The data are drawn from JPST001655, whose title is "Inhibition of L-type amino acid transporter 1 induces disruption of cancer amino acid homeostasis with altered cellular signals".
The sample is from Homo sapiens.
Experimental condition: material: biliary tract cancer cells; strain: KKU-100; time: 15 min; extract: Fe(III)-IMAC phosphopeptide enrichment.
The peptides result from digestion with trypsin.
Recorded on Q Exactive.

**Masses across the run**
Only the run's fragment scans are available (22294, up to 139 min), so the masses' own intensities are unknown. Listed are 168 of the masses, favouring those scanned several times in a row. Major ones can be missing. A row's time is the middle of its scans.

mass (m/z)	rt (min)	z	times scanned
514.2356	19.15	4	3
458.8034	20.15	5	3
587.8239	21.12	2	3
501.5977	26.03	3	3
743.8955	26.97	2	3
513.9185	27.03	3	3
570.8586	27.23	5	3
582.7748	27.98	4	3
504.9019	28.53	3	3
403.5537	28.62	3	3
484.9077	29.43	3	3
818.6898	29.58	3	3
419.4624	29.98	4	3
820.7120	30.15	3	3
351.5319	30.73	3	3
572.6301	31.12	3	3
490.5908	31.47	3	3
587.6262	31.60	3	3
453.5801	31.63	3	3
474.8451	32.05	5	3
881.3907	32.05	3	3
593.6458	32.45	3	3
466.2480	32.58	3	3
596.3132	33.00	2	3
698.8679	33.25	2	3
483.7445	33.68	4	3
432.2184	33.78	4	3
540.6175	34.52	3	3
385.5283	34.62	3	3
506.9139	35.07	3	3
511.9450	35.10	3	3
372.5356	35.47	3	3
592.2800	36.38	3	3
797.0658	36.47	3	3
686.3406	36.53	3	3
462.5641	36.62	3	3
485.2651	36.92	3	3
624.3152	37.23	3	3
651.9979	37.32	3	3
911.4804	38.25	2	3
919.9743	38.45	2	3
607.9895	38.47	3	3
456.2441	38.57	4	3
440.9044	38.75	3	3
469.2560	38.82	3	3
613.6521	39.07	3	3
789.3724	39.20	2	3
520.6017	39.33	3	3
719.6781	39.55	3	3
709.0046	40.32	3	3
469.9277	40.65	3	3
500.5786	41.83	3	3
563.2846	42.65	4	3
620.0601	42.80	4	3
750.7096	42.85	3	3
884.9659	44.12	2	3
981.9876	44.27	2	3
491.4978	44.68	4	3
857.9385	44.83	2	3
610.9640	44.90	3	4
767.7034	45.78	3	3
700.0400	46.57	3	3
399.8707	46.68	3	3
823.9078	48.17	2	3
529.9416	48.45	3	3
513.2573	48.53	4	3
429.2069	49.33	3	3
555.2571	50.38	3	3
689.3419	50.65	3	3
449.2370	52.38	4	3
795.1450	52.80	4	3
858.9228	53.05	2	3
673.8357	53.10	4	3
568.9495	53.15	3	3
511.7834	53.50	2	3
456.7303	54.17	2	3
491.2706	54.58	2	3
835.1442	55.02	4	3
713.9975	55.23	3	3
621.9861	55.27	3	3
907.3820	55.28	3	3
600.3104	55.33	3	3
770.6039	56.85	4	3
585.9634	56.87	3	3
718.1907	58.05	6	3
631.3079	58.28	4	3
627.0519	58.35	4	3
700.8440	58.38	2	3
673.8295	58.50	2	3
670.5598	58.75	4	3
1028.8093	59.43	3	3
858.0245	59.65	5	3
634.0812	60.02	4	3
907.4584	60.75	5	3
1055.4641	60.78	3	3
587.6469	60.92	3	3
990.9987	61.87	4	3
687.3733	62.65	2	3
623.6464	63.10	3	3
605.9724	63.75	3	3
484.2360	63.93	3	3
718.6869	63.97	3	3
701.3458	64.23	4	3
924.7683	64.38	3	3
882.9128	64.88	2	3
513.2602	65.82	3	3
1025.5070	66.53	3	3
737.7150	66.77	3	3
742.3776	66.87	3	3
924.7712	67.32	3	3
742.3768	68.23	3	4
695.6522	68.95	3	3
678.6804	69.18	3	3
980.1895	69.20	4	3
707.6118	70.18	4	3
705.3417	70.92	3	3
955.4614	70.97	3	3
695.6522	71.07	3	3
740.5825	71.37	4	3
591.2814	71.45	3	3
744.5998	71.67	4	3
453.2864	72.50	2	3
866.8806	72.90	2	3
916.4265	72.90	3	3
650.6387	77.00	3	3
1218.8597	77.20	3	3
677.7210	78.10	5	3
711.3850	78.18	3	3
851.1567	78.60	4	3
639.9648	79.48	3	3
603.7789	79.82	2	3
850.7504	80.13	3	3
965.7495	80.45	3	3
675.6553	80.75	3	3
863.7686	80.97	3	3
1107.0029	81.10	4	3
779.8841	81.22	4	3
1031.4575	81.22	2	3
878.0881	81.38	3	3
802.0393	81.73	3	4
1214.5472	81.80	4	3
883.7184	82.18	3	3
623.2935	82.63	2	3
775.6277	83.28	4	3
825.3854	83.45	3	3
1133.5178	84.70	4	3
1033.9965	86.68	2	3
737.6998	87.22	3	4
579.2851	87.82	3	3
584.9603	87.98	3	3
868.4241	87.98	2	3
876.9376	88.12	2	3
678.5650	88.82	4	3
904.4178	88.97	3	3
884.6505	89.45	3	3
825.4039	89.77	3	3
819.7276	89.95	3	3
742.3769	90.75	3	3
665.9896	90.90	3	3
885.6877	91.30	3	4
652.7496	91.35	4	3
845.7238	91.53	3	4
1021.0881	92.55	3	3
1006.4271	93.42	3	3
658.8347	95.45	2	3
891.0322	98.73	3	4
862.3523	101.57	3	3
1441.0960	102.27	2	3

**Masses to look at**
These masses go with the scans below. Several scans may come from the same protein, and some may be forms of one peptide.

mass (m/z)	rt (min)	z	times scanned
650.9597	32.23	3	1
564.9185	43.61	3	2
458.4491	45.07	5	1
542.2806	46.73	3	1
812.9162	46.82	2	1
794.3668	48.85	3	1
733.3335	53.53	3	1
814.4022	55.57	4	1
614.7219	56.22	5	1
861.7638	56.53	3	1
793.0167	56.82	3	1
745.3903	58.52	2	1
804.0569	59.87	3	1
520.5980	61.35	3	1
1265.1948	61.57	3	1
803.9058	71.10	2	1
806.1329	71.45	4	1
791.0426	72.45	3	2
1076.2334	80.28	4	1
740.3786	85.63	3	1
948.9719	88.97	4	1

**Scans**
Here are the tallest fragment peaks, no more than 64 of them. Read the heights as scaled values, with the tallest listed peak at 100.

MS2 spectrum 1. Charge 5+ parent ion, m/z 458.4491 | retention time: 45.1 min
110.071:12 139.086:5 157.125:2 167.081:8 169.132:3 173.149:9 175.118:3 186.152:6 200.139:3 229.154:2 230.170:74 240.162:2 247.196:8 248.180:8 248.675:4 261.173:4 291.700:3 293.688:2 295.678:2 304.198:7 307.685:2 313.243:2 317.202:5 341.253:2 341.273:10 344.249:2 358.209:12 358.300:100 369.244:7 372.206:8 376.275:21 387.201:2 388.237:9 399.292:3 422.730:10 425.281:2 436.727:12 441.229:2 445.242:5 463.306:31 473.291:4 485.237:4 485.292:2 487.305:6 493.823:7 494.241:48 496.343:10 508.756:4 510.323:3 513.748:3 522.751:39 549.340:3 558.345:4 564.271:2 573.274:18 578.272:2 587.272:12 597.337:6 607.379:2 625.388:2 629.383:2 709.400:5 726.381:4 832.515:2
Possible sequences:
  [+229.1629]-RPMEEDGEEK[+229.1629]S[-18.0106]PSK[+229.1629], probability 85%
Peak annotations:
mz,ion
230.170,intact tag
307.685,b3(2+)
372.206,b4(2+)
376.275,y1
436.727,b5(2+)
463.306,y2
485.237,b6-H2O(2+)
493.823,y5(2+)
494.241,b6(2+)
513.748,b7-H2O(2+)
522.751,b7(2+)
549.340,y6-H2O(2+)
558.345,y6(2+)
578.272,b8-H2O(2+)
587.272,b8(2+)
597.337,b3-NH3
629.383,y4
726.381,b4-NH3

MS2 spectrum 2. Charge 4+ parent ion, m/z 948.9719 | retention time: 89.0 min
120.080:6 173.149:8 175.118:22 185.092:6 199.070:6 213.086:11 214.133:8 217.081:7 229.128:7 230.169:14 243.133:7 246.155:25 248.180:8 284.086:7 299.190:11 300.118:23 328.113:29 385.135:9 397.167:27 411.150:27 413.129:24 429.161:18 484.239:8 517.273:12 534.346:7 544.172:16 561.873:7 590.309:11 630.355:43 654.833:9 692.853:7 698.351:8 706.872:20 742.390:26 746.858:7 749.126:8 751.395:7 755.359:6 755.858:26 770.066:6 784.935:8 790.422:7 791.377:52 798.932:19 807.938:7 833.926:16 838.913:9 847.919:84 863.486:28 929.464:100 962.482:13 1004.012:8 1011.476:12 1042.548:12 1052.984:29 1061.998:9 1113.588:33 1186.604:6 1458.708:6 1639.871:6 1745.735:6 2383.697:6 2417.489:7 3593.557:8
Possible sequences:
  [+229.1629]-S[+79.9663]PGK[+229.1629]AEAESDALPDDTVIESEALPSDIAAEAR, probability 99%
Peak annotations:
mz,ion
175.118,y1
185.092,PS internal
199.070,ES-H2O internal
213.086,PD internal
217.081,ES internal
229.128,y2-NH3
230.169,intact tag
243.133,IE internal
246.155,y2
300.118,PSD internal
328.113,PDD internal
397.167,b1
429.161,PDDT internal
484.239,PSDIA internal
517.273,y5
590.309,b7(2+)
630.355,y6
654.833,b8(2+)
698.351,b9(2+)
706.872,b10-H3PO4(2+)
742.390,b11-H3PO4(2+)
746.858,b10-H2O(2+)
755.858,b10(2+)
791.377,b11(2+)
798.932,b12-H3PO4(2+)
838.913,b12-H2O(2+)
847.919,b12(2+)
929.464,y9
962.482,b15-H3PO4(2+)
1011.476,b15(2+)
1042.548,y10
1052.984,b16-H2O(2+)
1061.998,b16(2+)
1113.588,y11
1458.708,y14

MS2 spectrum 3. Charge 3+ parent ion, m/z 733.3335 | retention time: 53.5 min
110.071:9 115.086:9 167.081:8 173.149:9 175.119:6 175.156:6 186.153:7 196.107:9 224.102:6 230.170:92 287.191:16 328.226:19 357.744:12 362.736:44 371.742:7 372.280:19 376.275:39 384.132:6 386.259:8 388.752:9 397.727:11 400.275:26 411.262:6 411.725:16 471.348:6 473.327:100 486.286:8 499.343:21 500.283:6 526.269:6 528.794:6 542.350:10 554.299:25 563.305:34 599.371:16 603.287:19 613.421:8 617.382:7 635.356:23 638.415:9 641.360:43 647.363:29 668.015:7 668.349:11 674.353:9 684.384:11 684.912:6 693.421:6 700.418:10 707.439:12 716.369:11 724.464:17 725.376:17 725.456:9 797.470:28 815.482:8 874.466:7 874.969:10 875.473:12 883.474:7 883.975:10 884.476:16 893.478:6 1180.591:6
Possible sequences:
  [+229.1629]-GIVRS[+79.9663]PC[+57.0215]GS[+79.9663]PTGS[+79.9663]PK[+229.1629], probability 80%
  [+229.1629]-GIVRS[+79.9663]PC[+57.0215]GS[+79.9663]PT[+79.9663]GSPK[+229.1629], probability 15%
The fragments leave the site open.
Peak annotations (best match):
mz,ion
230.170,intact tag
287.191,b1
328.226,b4(2+)
362.736,b5-H3PO4(2+)
372.280,a2
376.275,y1
400.275,b2
411.262,b6-H3PO4(2+)
411.725,b5(2+)
471.348,a3
473.327,y2
499.343,b3
542.350,y3-H3PO4
599.371,y4-H3PO4
603.287,b9-H3PO4(2+)
638.415,b4-NH3
700.418,y5-H3PO4
724.464,b5-H3PO4
797.470,y6-H3PO4

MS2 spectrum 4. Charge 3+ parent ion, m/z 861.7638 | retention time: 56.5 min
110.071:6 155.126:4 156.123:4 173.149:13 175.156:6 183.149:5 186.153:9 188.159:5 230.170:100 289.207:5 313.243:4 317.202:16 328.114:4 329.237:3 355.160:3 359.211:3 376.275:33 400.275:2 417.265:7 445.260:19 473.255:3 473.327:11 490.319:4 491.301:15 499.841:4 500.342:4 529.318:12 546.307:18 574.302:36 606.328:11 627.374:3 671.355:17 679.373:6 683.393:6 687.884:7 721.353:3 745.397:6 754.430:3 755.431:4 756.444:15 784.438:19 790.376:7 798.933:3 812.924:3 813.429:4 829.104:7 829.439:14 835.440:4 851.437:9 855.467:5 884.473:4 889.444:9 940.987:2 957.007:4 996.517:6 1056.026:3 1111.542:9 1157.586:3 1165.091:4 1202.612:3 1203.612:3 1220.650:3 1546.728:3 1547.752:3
Possible sequences:
  [+229.1629]-SQEPIPDDQK[+229.1629]VS[+79.9663]DDDK[+229.1629], probability 99%
Peak annotations:
mz,ion
230.170,intact tag
289.207,a1
317.202,b1
328.114,PDD internal
355.160,QEP internal
376.275,y1
417.265,a2
445.260,b2
491.301,y2
546.307,a3
574.302,b3
606.328,y3
671.355,b4
687.884,y8-H3PO4(2+)
721.353,y4
745.397,y9-H3PO4(2+)
756.444,a5
784.438,b5
790.376,y5-H3PO4
798.933,b10(2+)
813.429,PDDQK[+229.1629] internal
829.104,prec-H3PO4(3+)
829.439,prec-H3PO4(3+) isotope
851.437,y11-H3PO4(2+)
889.444,y6-H3PO4
996.517,b7
1111.542,b8

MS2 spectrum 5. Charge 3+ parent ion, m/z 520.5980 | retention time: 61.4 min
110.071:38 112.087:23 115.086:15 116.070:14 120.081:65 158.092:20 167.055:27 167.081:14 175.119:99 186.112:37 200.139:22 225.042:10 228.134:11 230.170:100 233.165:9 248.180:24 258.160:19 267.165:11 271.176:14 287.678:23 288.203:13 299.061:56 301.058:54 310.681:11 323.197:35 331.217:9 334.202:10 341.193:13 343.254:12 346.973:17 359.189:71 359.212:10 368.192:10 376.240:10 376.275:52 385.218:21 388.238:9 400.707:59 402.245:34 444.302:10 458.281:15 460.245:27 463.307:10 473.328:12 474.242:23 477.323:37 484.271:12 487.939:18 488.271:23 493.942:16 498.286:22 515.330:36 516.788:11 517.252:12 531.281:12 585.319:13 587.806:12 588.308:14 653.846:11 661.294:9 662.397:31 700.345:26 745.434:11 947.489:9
Possible sequences:
  [+229.1629]-ERSDT[+79.9663]FINLR, probability 99%
Peak annotations:
mz,ion
112.087,R-NH3 immonium
120.081,F immonium
158.092,y1-NH3
175.119,y1
200.139,IN-CO internal
228.134,IN internal
230.170,intact tag
258.160,b2(2+)
271.176,y2-NH3
288.203,y2
331.217,a1
359.189,b4(2+)
359.212,b1
385.218,y3-NH3
400.707,b5-H3PO4(2+)
402.245,y3
474.242,b6-H3PO4(2+)
487.939,prec-H3PO4(3+)
488.271,prec-H3PO4(3+) isotope
498.286,b2-NH3
515.330,y4
585.319,b3-NH3
587.806,b8-H3PO4(2+)
588.308,b8-H3PO4(2+) isotope
662.397,y5
700.345,b4-NH3
745.434,y6-H3PO4

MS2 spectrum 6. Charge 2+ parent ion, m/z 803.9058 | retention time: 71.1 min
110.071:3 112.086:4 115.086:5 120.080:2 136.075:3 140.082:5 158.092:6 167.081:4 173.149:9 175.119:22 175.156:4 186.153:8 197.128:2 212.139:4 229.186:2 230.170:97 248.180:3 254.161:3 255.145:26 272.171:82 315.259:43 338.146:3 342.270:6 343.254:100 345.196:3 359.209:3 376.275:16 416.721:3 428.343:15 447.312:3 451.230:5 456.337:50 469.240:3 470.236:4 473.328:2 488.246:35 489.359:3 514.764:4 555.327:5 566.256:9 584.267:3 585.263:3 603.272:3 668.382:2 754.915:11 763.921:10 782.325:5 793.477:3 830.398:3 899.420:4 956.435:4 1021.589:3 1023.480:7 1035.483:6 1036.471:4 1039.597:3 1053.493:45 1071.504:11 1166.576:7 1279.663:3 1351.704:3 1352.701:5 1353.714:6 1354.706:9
Possible sequences:
  [+229.1629]-LIPGS[+79.9663]NLDSEPR, probability 99%
Peak annotations:
mz,ion
112.086,R-NH3 immonium
158.092,y1-NH3
175.119,y1
230.170,intact tag
254.161,y2-H2O
255.145,y2-NH3
272.171,y2
315.259,a1
343.254,b1
428.343,a2
456.337,b2
470.236,y4-H2O
488.246,y4
585.263,y5-H2O
603.272,y5
754.915,prec-H3PO4(2+)
793.477,b6-H3PO4
830.398,y7
899.420,y8-H3PO4
956.435,y9-H3PO4
1021.589,b8-H3PO4
1053.493,y10-H3PO4
1166.576,y11-H3PO4

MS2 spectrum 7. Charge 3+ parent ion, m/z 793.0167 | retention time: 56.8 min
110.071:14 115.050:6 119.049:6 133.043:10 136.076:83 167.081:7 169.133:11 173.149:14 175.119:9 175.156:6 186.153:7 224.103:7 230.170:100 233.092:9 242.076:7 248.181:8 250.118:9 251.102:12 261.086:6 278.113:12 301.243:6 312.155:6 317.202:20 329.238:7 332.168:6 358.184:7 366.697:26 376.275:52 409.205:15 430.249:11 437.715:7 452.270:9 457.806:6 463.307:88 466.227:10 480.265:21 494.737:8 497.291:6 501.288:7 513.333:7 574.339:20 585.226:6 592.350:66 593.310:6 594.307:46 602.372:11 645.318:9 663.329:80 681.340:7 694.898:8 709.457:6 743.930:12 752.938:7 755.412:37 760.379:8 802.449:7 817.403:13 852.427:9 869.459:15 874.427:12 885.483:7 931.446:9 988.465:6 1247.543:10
Possible sequences:
  [+229.1629]-SYNS[+79.9663]PGGGGGSDYNYESK[+229.1629], probability 99%
Peak annotations:
mz,ion
115.050,GG internal
136.076,Y immonium
230.170,intact tag
250.118,YN-CO internal
278.113,YN internal
317.202,b1
376.275,y1
452.270,a2
463.307,y2
480.265,b2
574.339,y3-H2O
592.350,y3
594.307,b3
663.329,b4-H3PO4
755.412,y4
760.379,b5-H3PO4
817.403,b6-H3PO4
852.427,y5-NH3
869.459,y5
874.427,b7-H3PO4
931.446,b8-H3PO4
988.465,b9-H3PO4
1247.543,b12-H3PO4

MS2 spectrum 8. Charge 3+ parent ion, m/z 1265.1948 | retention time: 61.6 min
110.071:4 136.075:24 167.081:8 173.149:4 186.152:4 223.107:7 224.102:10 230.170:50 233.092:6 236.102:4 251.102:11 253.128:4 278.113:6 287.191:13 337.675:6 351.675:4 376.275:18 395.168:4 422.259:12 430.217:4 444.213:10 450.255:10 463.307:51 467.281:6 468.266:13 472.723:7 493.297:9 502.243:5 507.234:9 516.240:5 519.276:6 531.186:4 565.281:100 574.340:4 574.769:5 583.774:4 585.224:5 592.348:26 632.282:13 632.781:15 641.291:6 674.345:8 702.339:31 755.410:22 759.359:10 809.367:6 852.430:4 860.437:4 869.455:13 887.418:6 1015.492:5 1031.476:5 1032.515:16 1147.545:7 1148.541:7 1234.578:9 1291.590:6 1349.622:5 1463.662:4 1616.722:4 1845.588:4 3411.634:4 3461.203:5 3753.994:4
Possible sequences:
  [+229.1629]-GYN[+0.9840]HGQGS[+79.9663]YSYSNSYNSPGGGGGSDYNYESK[+229.1629] with an M+1 precursor, probability 90%
Peak annotations:
mz,ion
110.071,H immonium
136.075,Y immonium
223.107,YS-CO internal
230.170,intact tag
233.092,YS-H2O internal
251.102,YS internal
278.113,YN internal
287.191,b1
351.675,b4(2+)
376.275,y1
422.259,a2
444.213,b6(2+)
450.255,b2
463.307,y2
472.723,b7(2+)
507.234,b8-H3PO4(2+)
565.281,b3
574.340,y3-H2O
592.348,y3
632.282,b10-H3PO4(2+)
632.781,b10-H3PO4(2+) isotope
674.345,a4
702.339,b4
755.410,y4
759.359,b5
852.430,y5-NH3
869.455,y5
887.418,b6
1015.492,y6-NH3
1032.515,y6
1147.545,y7
1148.541,y7 isotope
1234.578,y8
1291.590,y9
1616.722,y14

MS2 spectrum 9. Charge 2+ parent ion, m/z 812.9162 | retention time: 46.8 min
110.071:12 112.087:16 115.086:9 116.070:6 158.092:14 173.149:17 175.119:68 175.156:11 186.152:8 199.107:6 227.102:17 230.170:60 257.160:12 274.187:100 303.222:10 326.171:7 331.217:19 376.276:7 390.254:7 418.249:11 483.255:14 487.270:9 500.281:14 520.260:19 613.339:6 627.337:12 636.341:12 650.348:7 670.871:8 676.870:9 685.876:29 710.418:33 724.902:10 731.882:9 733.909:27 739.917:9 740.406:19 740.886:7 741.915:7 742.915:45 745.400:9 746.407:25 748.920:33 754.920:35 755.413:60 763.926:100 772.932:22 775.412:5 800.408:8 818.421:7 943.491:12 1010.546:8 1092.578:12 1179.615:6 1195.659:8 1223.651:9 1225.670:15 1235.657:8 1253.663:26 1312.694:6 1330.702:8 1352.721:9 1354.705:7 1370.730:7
Possible sequences:
  [+229.1629]-TSS[+79.9663]SSRPLPEVR, probability 40%
  [+229.1629]-TSSS[+79.9663]SRPLPEVR, probability 25%
  [+229.1629]-TSSSS[+79.9663]RPLPEVR, probability 25%
The fragments leave the site open.
Peak annotations (best match):
mz,ion
112.087,R-NH3 immonium
158.092,y1-NH3
175.119,y1
230.170,intact tag
257.160,y2-NH3
274.187,y2
303.222,a1
326.171,PEV internal
331.217,b1
390.254,a2
418.249,b2
483.255,y4-NH3
487.270,b3-H3PO4
500.281,y4
627.337,b10-H3PO4(2+)
676.870,b11-H3PO4(2+)
710.418,y6
763.926,prec-H3PO4(2+)
1253.663,b10-H3PO4

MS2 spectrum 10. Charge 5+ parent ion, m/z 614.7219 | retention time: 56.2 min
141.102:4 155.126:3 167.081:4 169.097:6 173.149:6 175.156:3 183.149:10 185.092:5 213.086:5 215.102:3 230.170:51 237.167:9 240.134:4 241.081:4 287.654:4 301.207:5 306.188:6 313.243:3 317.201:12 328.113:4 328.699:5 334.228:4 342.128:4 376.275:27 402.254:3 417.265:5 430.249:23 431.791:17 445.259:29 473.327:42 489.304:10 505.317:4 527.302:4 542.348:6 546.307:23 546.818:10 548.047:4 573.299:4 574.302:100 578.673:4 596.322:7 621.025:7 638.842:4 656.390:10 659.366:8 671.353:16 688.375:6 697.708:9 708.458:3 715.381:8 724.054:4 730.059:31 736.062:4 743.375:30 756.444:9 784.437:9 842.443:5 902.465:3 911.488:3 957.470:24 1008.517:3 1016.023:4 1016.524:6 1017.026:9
Relative to scan 4, the neutral mass is about 486.30 Da heavier. Shared peaks include scan 4's b1, b2, b3, b4, b5 and y1.
Possible sequences:
  [+229.1629]-SQEPIPDDQK[+229.1629]VS[+79.9663]DDDK[+229.1629]EK[+229.1629], probability 99%
Peak annotations:
mz,ion
230.170,intact tag
317.201,b1
328.113,PDD internal
376.275,y1
417.265,a2
431.791,y3(2+)
445.259,b2
489.304,y4(2+)
505.317,y2
546.307,a3
546.818,y5(2+)
574.302,b3
638.842,y7-H3PO4(2+)
671.353,b4
688.375,y8-H3PO4(2+)
756.444,a5
784.437,b5

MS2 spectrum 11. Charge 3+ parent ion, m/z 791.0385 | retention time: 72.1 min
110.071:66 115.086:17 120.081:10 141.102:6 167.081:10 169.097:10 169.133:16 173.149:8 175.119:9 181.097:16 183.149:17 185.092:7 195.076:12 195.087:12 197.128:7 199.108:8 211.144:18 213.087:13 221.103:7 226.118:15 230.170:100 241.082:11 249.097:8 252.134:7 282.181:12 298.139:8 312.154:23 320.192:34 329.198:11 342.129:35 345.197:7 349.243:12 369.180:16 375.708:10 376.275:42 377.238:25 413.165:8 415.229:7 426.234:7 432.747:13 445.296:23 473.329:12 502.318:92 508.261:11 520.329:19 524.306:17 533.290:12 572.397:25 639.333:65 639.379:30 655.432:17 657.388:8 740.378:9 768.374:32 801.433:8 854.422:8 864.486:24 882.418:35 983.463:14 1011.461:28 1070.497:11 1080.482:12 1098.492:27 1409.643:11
Possible sequences:
  [+229.1629]-FFDENESPVDPQHGS[+79.9663]K[+229.1629], probability 99%
Peak annotations:
mz,ion
110.071,H immonium
120.081,F immonium
167.081,SP-H2O internal
169.133,PV-CO internal
185.092,SP internal
195.087,HG internal
197.128,PV internal
213.087,DP internal
226.118,PQ internal
230.170,intact tag
312.154,PVD internal
320.192,y4-H3PO4(2+)
349.243,a1
369.180,y4(2+)
376.275,y1
377.238,b1
432.747,y6-H3PO4(2+)
445.296,y2-H3PO4
502.318,y3-H3PO4
524.306,b2
639.333,b3
639.379,y4-H3PO4
740.378,a4
768.374,b4
854.422,a5
864.486,y6-H3PO4
882.418,b5
983.463,a6
1011.461,b6
1070.497,a7
1080.482,b7-H2O
1098.492,b7
1409.643,b10

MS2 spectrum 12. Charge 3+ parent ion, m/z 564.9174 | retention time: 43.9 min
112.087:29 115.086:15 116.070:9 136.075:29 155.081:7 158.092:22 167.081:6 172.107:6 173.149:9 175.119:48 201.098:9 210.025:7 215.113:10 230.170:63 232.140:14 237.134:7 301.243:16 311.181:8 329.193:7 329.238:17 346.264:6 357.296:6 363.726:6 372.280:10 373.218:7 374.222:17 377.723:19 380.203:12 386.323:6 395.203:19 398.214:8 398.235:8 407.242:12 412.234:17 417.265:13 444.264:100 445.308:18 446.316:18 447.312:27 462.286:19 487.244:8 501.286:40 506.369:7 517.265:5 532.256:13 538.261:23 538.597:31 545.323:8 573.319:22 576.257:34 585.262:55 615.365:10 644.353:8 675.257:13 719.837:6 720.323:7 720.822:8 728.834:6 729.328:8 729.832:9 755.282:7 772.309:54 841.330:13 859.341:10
Possible sequences: no reliable match

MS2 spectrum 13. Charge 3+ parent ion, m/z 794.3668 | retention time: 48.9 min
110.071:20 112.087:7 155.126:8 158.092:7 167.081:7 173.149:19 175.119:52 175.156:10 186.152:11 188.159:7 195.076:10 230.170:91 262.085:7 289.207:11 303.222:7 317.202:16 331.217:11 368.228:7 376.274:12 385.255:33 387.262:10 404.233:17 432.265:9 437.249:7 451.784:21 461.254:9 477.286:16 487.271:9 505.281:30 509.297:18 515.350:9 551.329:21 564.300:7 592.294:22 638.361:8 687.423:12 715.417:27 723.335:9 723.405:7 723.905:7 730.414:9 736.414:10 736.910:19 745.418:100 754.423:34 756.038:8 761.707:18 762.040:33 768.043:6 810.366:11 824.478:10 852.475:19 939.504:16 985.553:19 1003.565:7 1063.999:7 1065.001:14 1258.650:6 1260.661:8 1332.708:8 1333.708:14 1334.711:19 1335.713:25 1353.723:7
Possible sequences:
  [+229.1629]-TTC[+57.0215]MSSQGS[+79.9663]DDEQIK[+229.1629]R, probability 75%
  [+229.1629]-TTC[+57.0215]MSS[+79.9663]QGSDDEQIK[+229.1629]R, probability 25%
The fragments leave the site open.
Peak annotations (best match):
mz,ion
112.087,R-NH3 immonium
158.092,y1-NH3
175.119,y1
230.170,intact tag
303.222,a1
331.217,b1
387.262,y4(2+)
432.265,b2
451.784,y5(2+)
509.297,y6(2+)
515.350,y2-NH3
564.300,a3
592.294,b3
723.335,b4
761.707,prec-H3PO4(3+)
762.040,prec-H3PO4(3+) isotope
810.366,b5
1258.650,y9-H3PO4

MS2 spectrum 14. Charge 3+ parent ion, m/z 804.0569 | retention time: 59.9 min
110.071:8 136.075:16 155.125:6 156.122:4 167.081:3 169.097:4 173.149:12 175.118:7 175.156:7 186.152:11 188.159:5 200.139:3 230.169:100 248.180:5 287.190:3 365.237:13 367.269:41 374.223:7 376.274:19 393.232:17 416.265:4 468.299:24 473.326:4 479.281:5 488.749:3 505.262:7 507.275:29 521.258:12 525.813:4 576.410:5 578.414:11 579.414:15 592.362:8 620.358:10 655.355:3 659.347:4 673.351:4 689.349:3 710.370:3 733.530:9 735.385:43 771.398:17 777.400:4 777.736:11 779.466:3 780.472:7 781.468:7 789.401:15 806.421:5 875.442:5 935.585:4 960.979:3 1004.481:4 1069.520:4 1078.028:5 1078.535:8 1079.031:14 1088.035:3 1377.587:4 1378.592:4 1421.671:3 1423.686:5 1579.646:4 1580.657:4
Possible sequences:
  [+229.1629]-YNLDASEEEDS[+79.9663]N[+0.9840]K[+229.1629]K[+229.1629], probability 70%
Peak annotations:
mz,ion
136.075,Y immonium
230.169,intact tag
365.237,a1
367.269,y2(2+)
376.274,y1
393.232,b1
416.265,y3-NH3(2+)
479.281,a2
507.275,b2
592.362,a3
620.358,b3
710.370,y8-H3PO4(2+)
733.530,y2
735.385,b4
771.398,prec-H3PO4(3+)
789.401,b5-NH3
806.421,b5
875.442,b6-H2O
1004.481,b7-H2O
1377.587,b10-H2O
1378.592,b10-H2O isotope
1579.646,b12-H3PO4
1580.657,b12-H3PO4 isotope

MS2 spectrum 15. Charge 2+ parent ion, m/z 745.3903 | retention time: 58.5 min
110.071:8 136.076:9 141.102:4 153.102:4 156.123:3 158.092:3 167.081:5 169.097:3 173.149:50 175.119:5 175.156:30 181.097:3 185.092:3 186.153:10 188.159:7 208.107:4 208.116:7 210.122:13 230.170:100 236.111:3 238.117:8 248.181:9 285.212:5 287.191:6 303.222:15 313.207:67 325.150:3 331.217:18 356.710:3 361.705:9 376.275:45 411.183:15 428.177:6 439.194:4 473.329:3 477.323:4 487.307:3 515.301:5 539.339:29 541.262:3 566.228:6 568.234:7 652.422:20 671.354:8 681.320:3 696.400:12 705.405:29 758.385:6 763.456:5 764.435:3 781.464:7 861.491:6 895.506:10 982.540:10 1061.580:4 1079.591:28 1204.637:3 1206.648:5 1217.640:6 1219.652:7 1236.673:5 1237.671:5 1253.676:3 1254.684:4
Possible sequences:
  [+229.1629]-T[+79.9663]PSNELYK[+229.1629], probability 99%
Peak annotations:
mz,ion
136.076,Y immonium
230.170,intact tag
376.275,y1
411.183,b1
428.177,PSNE internal
539.339,y2
541.262,PSNEL internal
652.422,y3
696.400,prec-H3PO4(2+)
763.456,y4-H2O
764.435,y4-NH3
781.464,y4
895.506,y5
982.540,y6
1061.580,y7-H2O
1079.591,y7

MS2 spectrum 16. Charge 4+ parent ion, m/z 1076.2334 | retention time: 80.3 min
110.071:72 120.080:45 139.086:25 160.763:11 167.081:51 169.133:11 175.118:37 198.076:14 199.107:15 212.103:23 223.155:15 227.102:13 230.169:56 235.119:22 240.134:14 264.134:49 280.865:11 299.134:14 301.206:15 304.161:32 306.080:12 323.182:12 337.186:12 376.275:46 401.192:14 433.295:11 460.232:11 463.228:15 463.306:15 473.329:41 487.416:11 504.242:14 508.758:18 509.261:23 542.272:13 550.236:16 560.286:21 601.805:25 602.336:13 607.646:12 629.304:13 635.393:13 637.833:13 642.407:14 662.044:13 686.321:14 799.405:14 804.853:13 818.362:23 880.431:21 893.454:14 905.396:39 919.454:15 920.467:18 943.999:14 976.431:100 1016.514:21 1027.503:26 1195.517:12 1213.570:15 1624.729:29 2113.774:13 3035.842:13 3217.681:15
Possible sequences:
  [+229.1629]-AVSDWIDEQEK[+229.1629]GS[+79.9663]S[+79.9663]EQAESDNM[+15.9949]DVPPEDDSK[+229.1629] with an M+1 precursor, probability 15%
  [+229.1629]-AVSDWIDEQEK[+229.1629]GSS[+79.9663]EQAES[+79.9663]DNM[+15.9949]DVPPEDDSK[+229.1629] with an M+1 precursor, probability 15%
  [+229.1629]-AVSDWIDEQEK[+229.1629]GS[+79.9663]SEQAES[+79.9663]DNM[+15.9949]DVPPEDDSK[+229.1629] with an M+1 precursor, probability 15%
The fragments leave the site open.
Peak annotations (best match):
mz,ion
223.155,y2-H2O(2+)
230.169,intact tag
301.206,b1
376.275,y1
460.232,y6(2+)
463.306,y2
508.758,y7(2+)
509.261,y7(2+) isotope
602.336,b4
919.454,y6
1016.514,b7
1195.517,b16-H2O(2+)
1213.570,y9-NH3

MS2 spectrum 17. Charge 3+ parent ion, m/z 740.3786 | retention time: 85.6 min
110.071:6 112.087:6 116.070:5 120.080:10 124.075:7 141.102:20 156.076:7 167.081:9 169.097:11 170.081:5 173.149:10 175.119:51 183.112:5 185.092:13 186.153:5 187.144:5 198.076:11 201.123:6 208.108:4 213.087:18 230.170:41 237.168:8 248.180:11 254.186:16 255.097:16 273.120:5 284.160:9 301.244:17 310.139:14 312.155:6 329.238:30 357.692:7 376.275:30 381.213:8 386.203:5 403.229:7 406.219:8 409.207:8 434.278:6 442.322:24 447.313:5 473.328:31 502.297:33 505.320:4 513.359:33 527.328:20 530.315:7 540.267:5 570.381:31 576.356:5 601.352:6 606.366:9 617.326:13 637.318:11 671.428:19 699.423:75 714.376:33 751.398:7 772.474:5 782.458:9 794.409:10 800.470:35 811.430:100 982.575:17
Possible sequences:
  [+229.1629]-VLAGETLS[+79.9663]VNDPPDVLDR, probability 98%
Peak annotations:
mz,ion
112.087,R-NH3 immonium
175.119,y1
185.092,DP-CO internal
213.087,DP internal
230.170,intact tag
273.120,y2-NH3
301.244,a1
310.139,DPP internal
312.155,PDV internal
329.238,b1
357.692,y6(2+)
386.203,y3-NH3
403.229,y3
406.219,y7(2+)
409.207,PPDV internal
442.322,b2
502.297,y4
513.359,b3
540.267,PDVLD internal
570.381,b4
617.326,y5
637.318,PPDVLD internal
671.428,a5
699.423,b5
714.376,y6
772.474,a6
782.458,b6-H2O
794.409,y7-NH3
800.470,b6
811.430,y7
982.575,b8-H3PO4

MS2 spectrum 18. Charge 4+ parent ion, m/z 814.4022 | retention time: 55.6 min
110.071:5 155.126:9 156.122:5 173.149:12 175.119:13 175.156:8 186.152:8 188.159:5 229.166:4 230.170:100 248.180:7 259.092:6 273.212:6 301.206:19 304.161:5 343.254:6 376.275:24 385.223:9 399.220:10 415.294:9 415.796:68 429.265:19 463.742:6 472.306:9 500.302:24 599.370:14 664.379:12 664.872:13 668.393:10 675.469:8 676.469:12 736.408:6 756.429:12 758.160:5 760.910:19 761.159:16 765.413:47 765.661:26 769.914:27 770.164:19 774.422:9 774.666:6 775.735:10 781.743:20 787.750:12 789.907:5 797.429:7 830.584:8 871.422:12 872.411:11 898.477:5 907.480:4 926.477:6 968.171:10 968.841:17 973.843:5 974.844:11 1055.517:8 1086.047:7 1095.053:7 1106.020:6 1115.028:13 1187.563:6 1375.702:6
Possible sequences:
  [+229.1629]-AQAVS[+79.9663]EEEEEEEGK[+229.1629]SSS[+79.9663]PK[+229.1629]K[+229.1629], probability 70%
  [+229.1629]-AQAVS[+79.9663]EEEEEEEGK[+229.1629]S[+79.9663]SSPK[+229.1629]K[+229.1629], probability 15%
  [+229.1629]-AQAVS[+79.9663]EEEEEEEGK[+229.1629]SS[+79.9663]SPK[+229.1629]K[+229.1629], probability 10%
The fragments leave the site open.
Peak annotations (best match):
mz,ion
230.170,intact tag
273.212,a1
301.206,b1
376.275,y1
415.796,y3(2+)
429.265,b2
472.306,a3
500.302,b3
599.370,b4
668.393,b5-H3PO4
789.907,prec-H3PO4(4+)
797.429,b6-H3PO4
830.584,y3
926.477,b7-H3PO4
1055.517,b8-H3PO4

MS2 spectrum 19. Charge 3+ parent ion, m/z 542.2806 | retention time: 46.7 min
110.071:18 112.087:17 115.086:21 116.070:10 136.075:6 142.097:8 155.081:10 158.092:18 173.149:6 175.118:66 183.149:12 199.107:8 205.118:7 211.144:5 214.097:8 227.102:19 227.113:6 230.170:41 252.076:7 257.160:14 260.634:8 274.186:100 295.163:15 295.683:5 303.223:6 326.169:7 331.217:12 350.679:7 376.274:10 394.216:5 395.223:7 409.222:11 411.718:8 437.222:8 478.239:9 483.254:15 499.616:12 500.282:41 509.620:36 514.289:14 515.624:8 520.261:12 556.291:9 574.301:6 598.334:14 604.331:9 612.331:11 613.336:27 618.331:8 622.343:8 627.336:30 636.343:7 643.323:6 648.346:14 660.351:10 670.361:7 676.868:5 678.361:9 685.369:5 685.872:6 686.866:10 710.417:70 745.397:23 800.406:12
Possible sequences:
  [+229.1629]-TS[+79.9663]SSSRPLPEVR, probability 45%
  [+229.1629]-TSS[+79.9663]SSRPLPEVR, probability 20%
  [+229.1629]-TSSS[+79.9663]SRPLPEVR, probability 15%
  [+229.1629]-TSSSS[+79.9663]RPLPEVR, probability 10%
The fragments leave the site open.
Peak annotations (best match):
mz,ion
112.087,R-NH3 immonium
158.092,y1-NH3
175.118,y1
183.149,PL-CO internal
199.107,PE-CO internal
211.144,PL internal
227.102,PE internal
230.170,intact tag
257.160,y2-NH3
274.186,y2
303.223,a1
326.169,PEV internal
331.217,b1
409.222,b6-H3PO4(2+)
483.254,y4-NH3
500.282,y4
509.620,prec-H3PO4(3+)
514.289,b8-H3PO4(2+)
574.301,b4-H3PO4
627.336,b10-H3PO4(2+)
676.868,b11-H3PO4(2+)
710.417,y6

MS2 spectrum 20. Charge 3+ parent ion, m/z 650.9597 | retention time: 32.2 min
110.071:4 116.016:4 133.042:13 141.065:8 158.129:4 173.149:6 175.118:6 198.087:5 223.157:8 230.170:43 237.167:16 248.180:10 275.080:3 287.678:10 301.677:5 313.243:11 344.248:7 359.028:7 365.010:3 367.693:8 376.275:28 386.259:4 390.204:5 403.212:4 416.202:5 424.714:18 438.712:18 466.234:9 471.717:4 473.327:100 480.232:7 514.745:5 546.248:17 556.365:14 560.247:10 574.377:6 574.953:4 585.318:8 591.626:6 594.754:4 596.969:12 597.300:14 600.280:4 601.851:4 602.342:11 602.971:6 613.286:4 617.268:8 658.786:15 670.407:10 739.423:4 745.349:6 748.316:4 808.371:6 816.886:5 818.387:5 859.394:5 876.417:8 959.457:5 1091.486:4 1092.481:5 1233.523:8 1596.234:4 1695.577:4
Possible sequences:
  [+229.1629]-RSEC[+57.0215]NM[+15.9949]C[+57.0215]NT[+79.9663]PK[+229.1629], probability 99%
Peak annotations:
mz,ion
133.042,C(cam) immonium
230.170,intact tag
237.167,y2(2+)
301.677,b3(2+)
376.275,y1
438.712,b5(2+)
473.327,y2
556.365,y3-H3PO4
585.318,b3-NH3
602.342,b3
670.407,y4-H3PO4
745.349,b4-NH3
859.394,b5-NH3
876.417,b5
959.457,b6-CH4SO
1233.523,b8-CH4SO

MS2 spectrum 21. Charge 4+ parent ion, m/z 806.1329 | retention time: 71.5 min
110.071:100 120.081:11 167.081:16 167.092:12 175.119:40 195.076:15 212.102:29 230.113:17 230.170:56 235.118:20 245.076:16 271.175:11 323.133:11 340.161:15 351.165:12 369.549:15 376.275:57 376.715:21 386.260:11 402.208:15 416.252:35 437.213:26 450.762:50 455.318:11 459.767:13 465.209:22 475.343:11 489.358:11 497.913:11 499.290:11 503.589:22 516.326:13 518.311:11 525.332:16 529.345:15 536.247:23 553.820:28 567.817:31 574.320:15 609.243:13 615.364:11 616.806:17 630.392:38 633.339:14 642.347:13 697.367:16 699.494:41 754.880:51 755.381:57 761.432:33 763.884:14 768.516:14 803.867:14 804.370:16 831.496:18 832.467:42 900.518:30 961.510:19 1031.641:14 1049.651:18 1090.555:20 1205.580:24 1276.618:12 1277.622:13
Possible sequences:
  [+229.1629]-EK[+229.1629]DS[+79.9663]PHMQDPNQADEEAMTQIIR, probability 99%
Peak annotations:
mz,ion
110.071,H immonium
175.119,y1
212.102,PN internal
230.113,TQ internal
230.170,intact tag
235.118,PH internal
245.076,DE internal
271.175,y2-NH3
340.161,PNQ internal
416.252,b3(2+)
450.762,b4-H3PO4(2+)
499.290,b5-H3PO4(2+)
529.345,y4
536.247,b9(3+)
567.817,b6-H3PO4(2+)
609.243,PHMQD internal
616.806,b6(2+)
630.392,y5
633.339,b7-H3PO4(2+)
697.367,b8-H3PO4(2+)
754.880,b9-H3PO4(2+)
755.381,b9-H3PO4(2+) isotope
761.432,y6
803.867,b9(2+)
804.370,b9(2+) isotope
831.496,b3
832.467,y7
900.518,b4-H3PO4
961.510,y8
1090.555,y9
1205.580,y10
1276.618,y11
1277.622,y11 isotope

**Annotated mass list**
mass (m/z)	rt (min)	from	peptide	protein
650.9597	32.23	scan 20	[+229.1629]-RSEC[+57.0215]NM[+15.9949]C[+57.0215]NT[+79.9663]PK[+229.1629]	ZRANB2
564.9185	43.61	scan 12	unassigned	-
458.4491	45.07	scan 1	[+229.1629]-RPMEEDGEEK[+229.1629]S[-18.0106]PSK[+229.1629]	ILF3
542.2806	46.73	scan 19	[+229.1629]-TS[+79.9663]SSSRPLPEVR (site uncertain)	SH3PXD2B
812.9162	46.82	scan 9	[+229.1629]-TSS[+79.9663]SSRPLPEVR (site uncertain)	SH3PXD2B
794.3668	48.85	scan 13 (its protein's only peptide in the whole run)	[+229.1629]-TTC[+57.0215]MSSQGS[+79.9663]DDEQIK[+229.1629]R (site uncertain)	SEPTIN10 (rests on one peptide)
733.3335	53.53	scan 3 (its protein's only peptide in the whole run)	[+229.1629]-GIVRS[+79.9663]PC[+57.0215]GS[+79.9663]PTGS[+79.9663]PK[+229.1629] (site uncertain)	CBLB (rests on one peptide)
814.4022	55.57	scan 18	[+229.1629]-AQAVS[+79.9663]EEEEEEEGK[+229.1629]SSS[+79.9663]PK[+229.1629]K[+229.1629] (site uncertain)	DDX24
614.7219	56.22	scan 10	[+229.1629]-SQEPIPDDQK[+229.1629]VS[+79.9663]DDDK[+229.1629]EK[+229.1629]	MTDH
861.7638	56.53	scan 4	[+229.1629]-SQEPIPDDQK[+229.1629]VS[+79.9663]DDDK[+229.1629]	MTDH
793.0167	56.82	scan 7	[+229.1629]-SYNS[+79.9663]PGGGGGSDYNYESK[+229.1629]	ILF3
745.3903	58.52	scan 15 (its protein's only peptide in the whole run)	[+229.1629]-T[+79.9663]PSNELYK[+229.1629]	PDCD6IP (rests on one peptide)
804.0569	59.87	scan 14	[+229.1629]-YNLDASEEEDS[+79.9663]N[+0.9840]K[+229.1629]K[+229.1629] (uncertain)	ZRANB2, if the peptide is right
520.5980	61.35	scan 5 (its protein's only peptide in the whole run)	[+229.1629]-ERSDT[+79.9663]FINLR	CAPN2 (rests on one peptide)
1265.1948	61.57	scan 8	[+229.1629]-GYN[+0.9840]HGQGS[+79.9663]YSYSNSYNSPGGGGGSDYNYESK[+229.1629] with an M+1 precursor	ILF3
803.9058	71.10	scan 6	[+229.1629]-LIPGS[+79.9663]NLDSEPR	GOLM2
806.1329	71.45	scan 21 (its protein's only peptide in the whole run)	[+229.1629]-EK[+229.1629]DS[+79.9663]PHMQDPNQADEEAMTQIIR	NFYA (rests on one peptide)
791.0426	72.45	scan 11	[+229.1629]-FFDENESPVDPQHGS[+79.9663]K[+229.1629]	GOLM2
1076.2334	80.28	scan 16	[+229.1629]-AVSDWIDEQEK[+229.1629]GS[+79.9663]S[+79.9663]EQAESDNM[+15.9949]DVPPEDDSK[+229.1629] with an M+1 precursor (only a guess)	ILF3, if the peptide is right
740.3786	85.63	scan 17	[+229.1629]-VLAGETLS[+79.9663]VNDPPDVLDR	ILF3
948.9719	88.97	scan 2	[+229.1629]-S[+79.9663]PGK[+229.1629]AEAESDALPDDTVIESEALPSDIAAEAR	DDX24

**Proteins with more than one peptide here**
- Scans 1, 7, 8 and 17: 4 peptides of Interleukin enhancer-binding factor 3 (ILF3, Q12906). These scans cover residues 183-200, 372-385 and 776-806 of its 894 residues. Scan 16 may belong here too.
- Scans 2 and 18: 2 peptides of ATP-dependent RNA helicase DDX24 (DDX24, Q9GZR7). These scans cover residues 78-97 and 287-318 of its 859 residues.
- Scans 4 and 10: 2 peptides of Protein LYRIC (MTDH, Q86UE4). These scans cover residues 415-432 of its 582 residues.
- Scans 6 and 11: 2 peptides of Protein GOLM2 (GOLM2, Q6P4E1). These scans cover residues 324-335 and 360-375 of its 436 residues.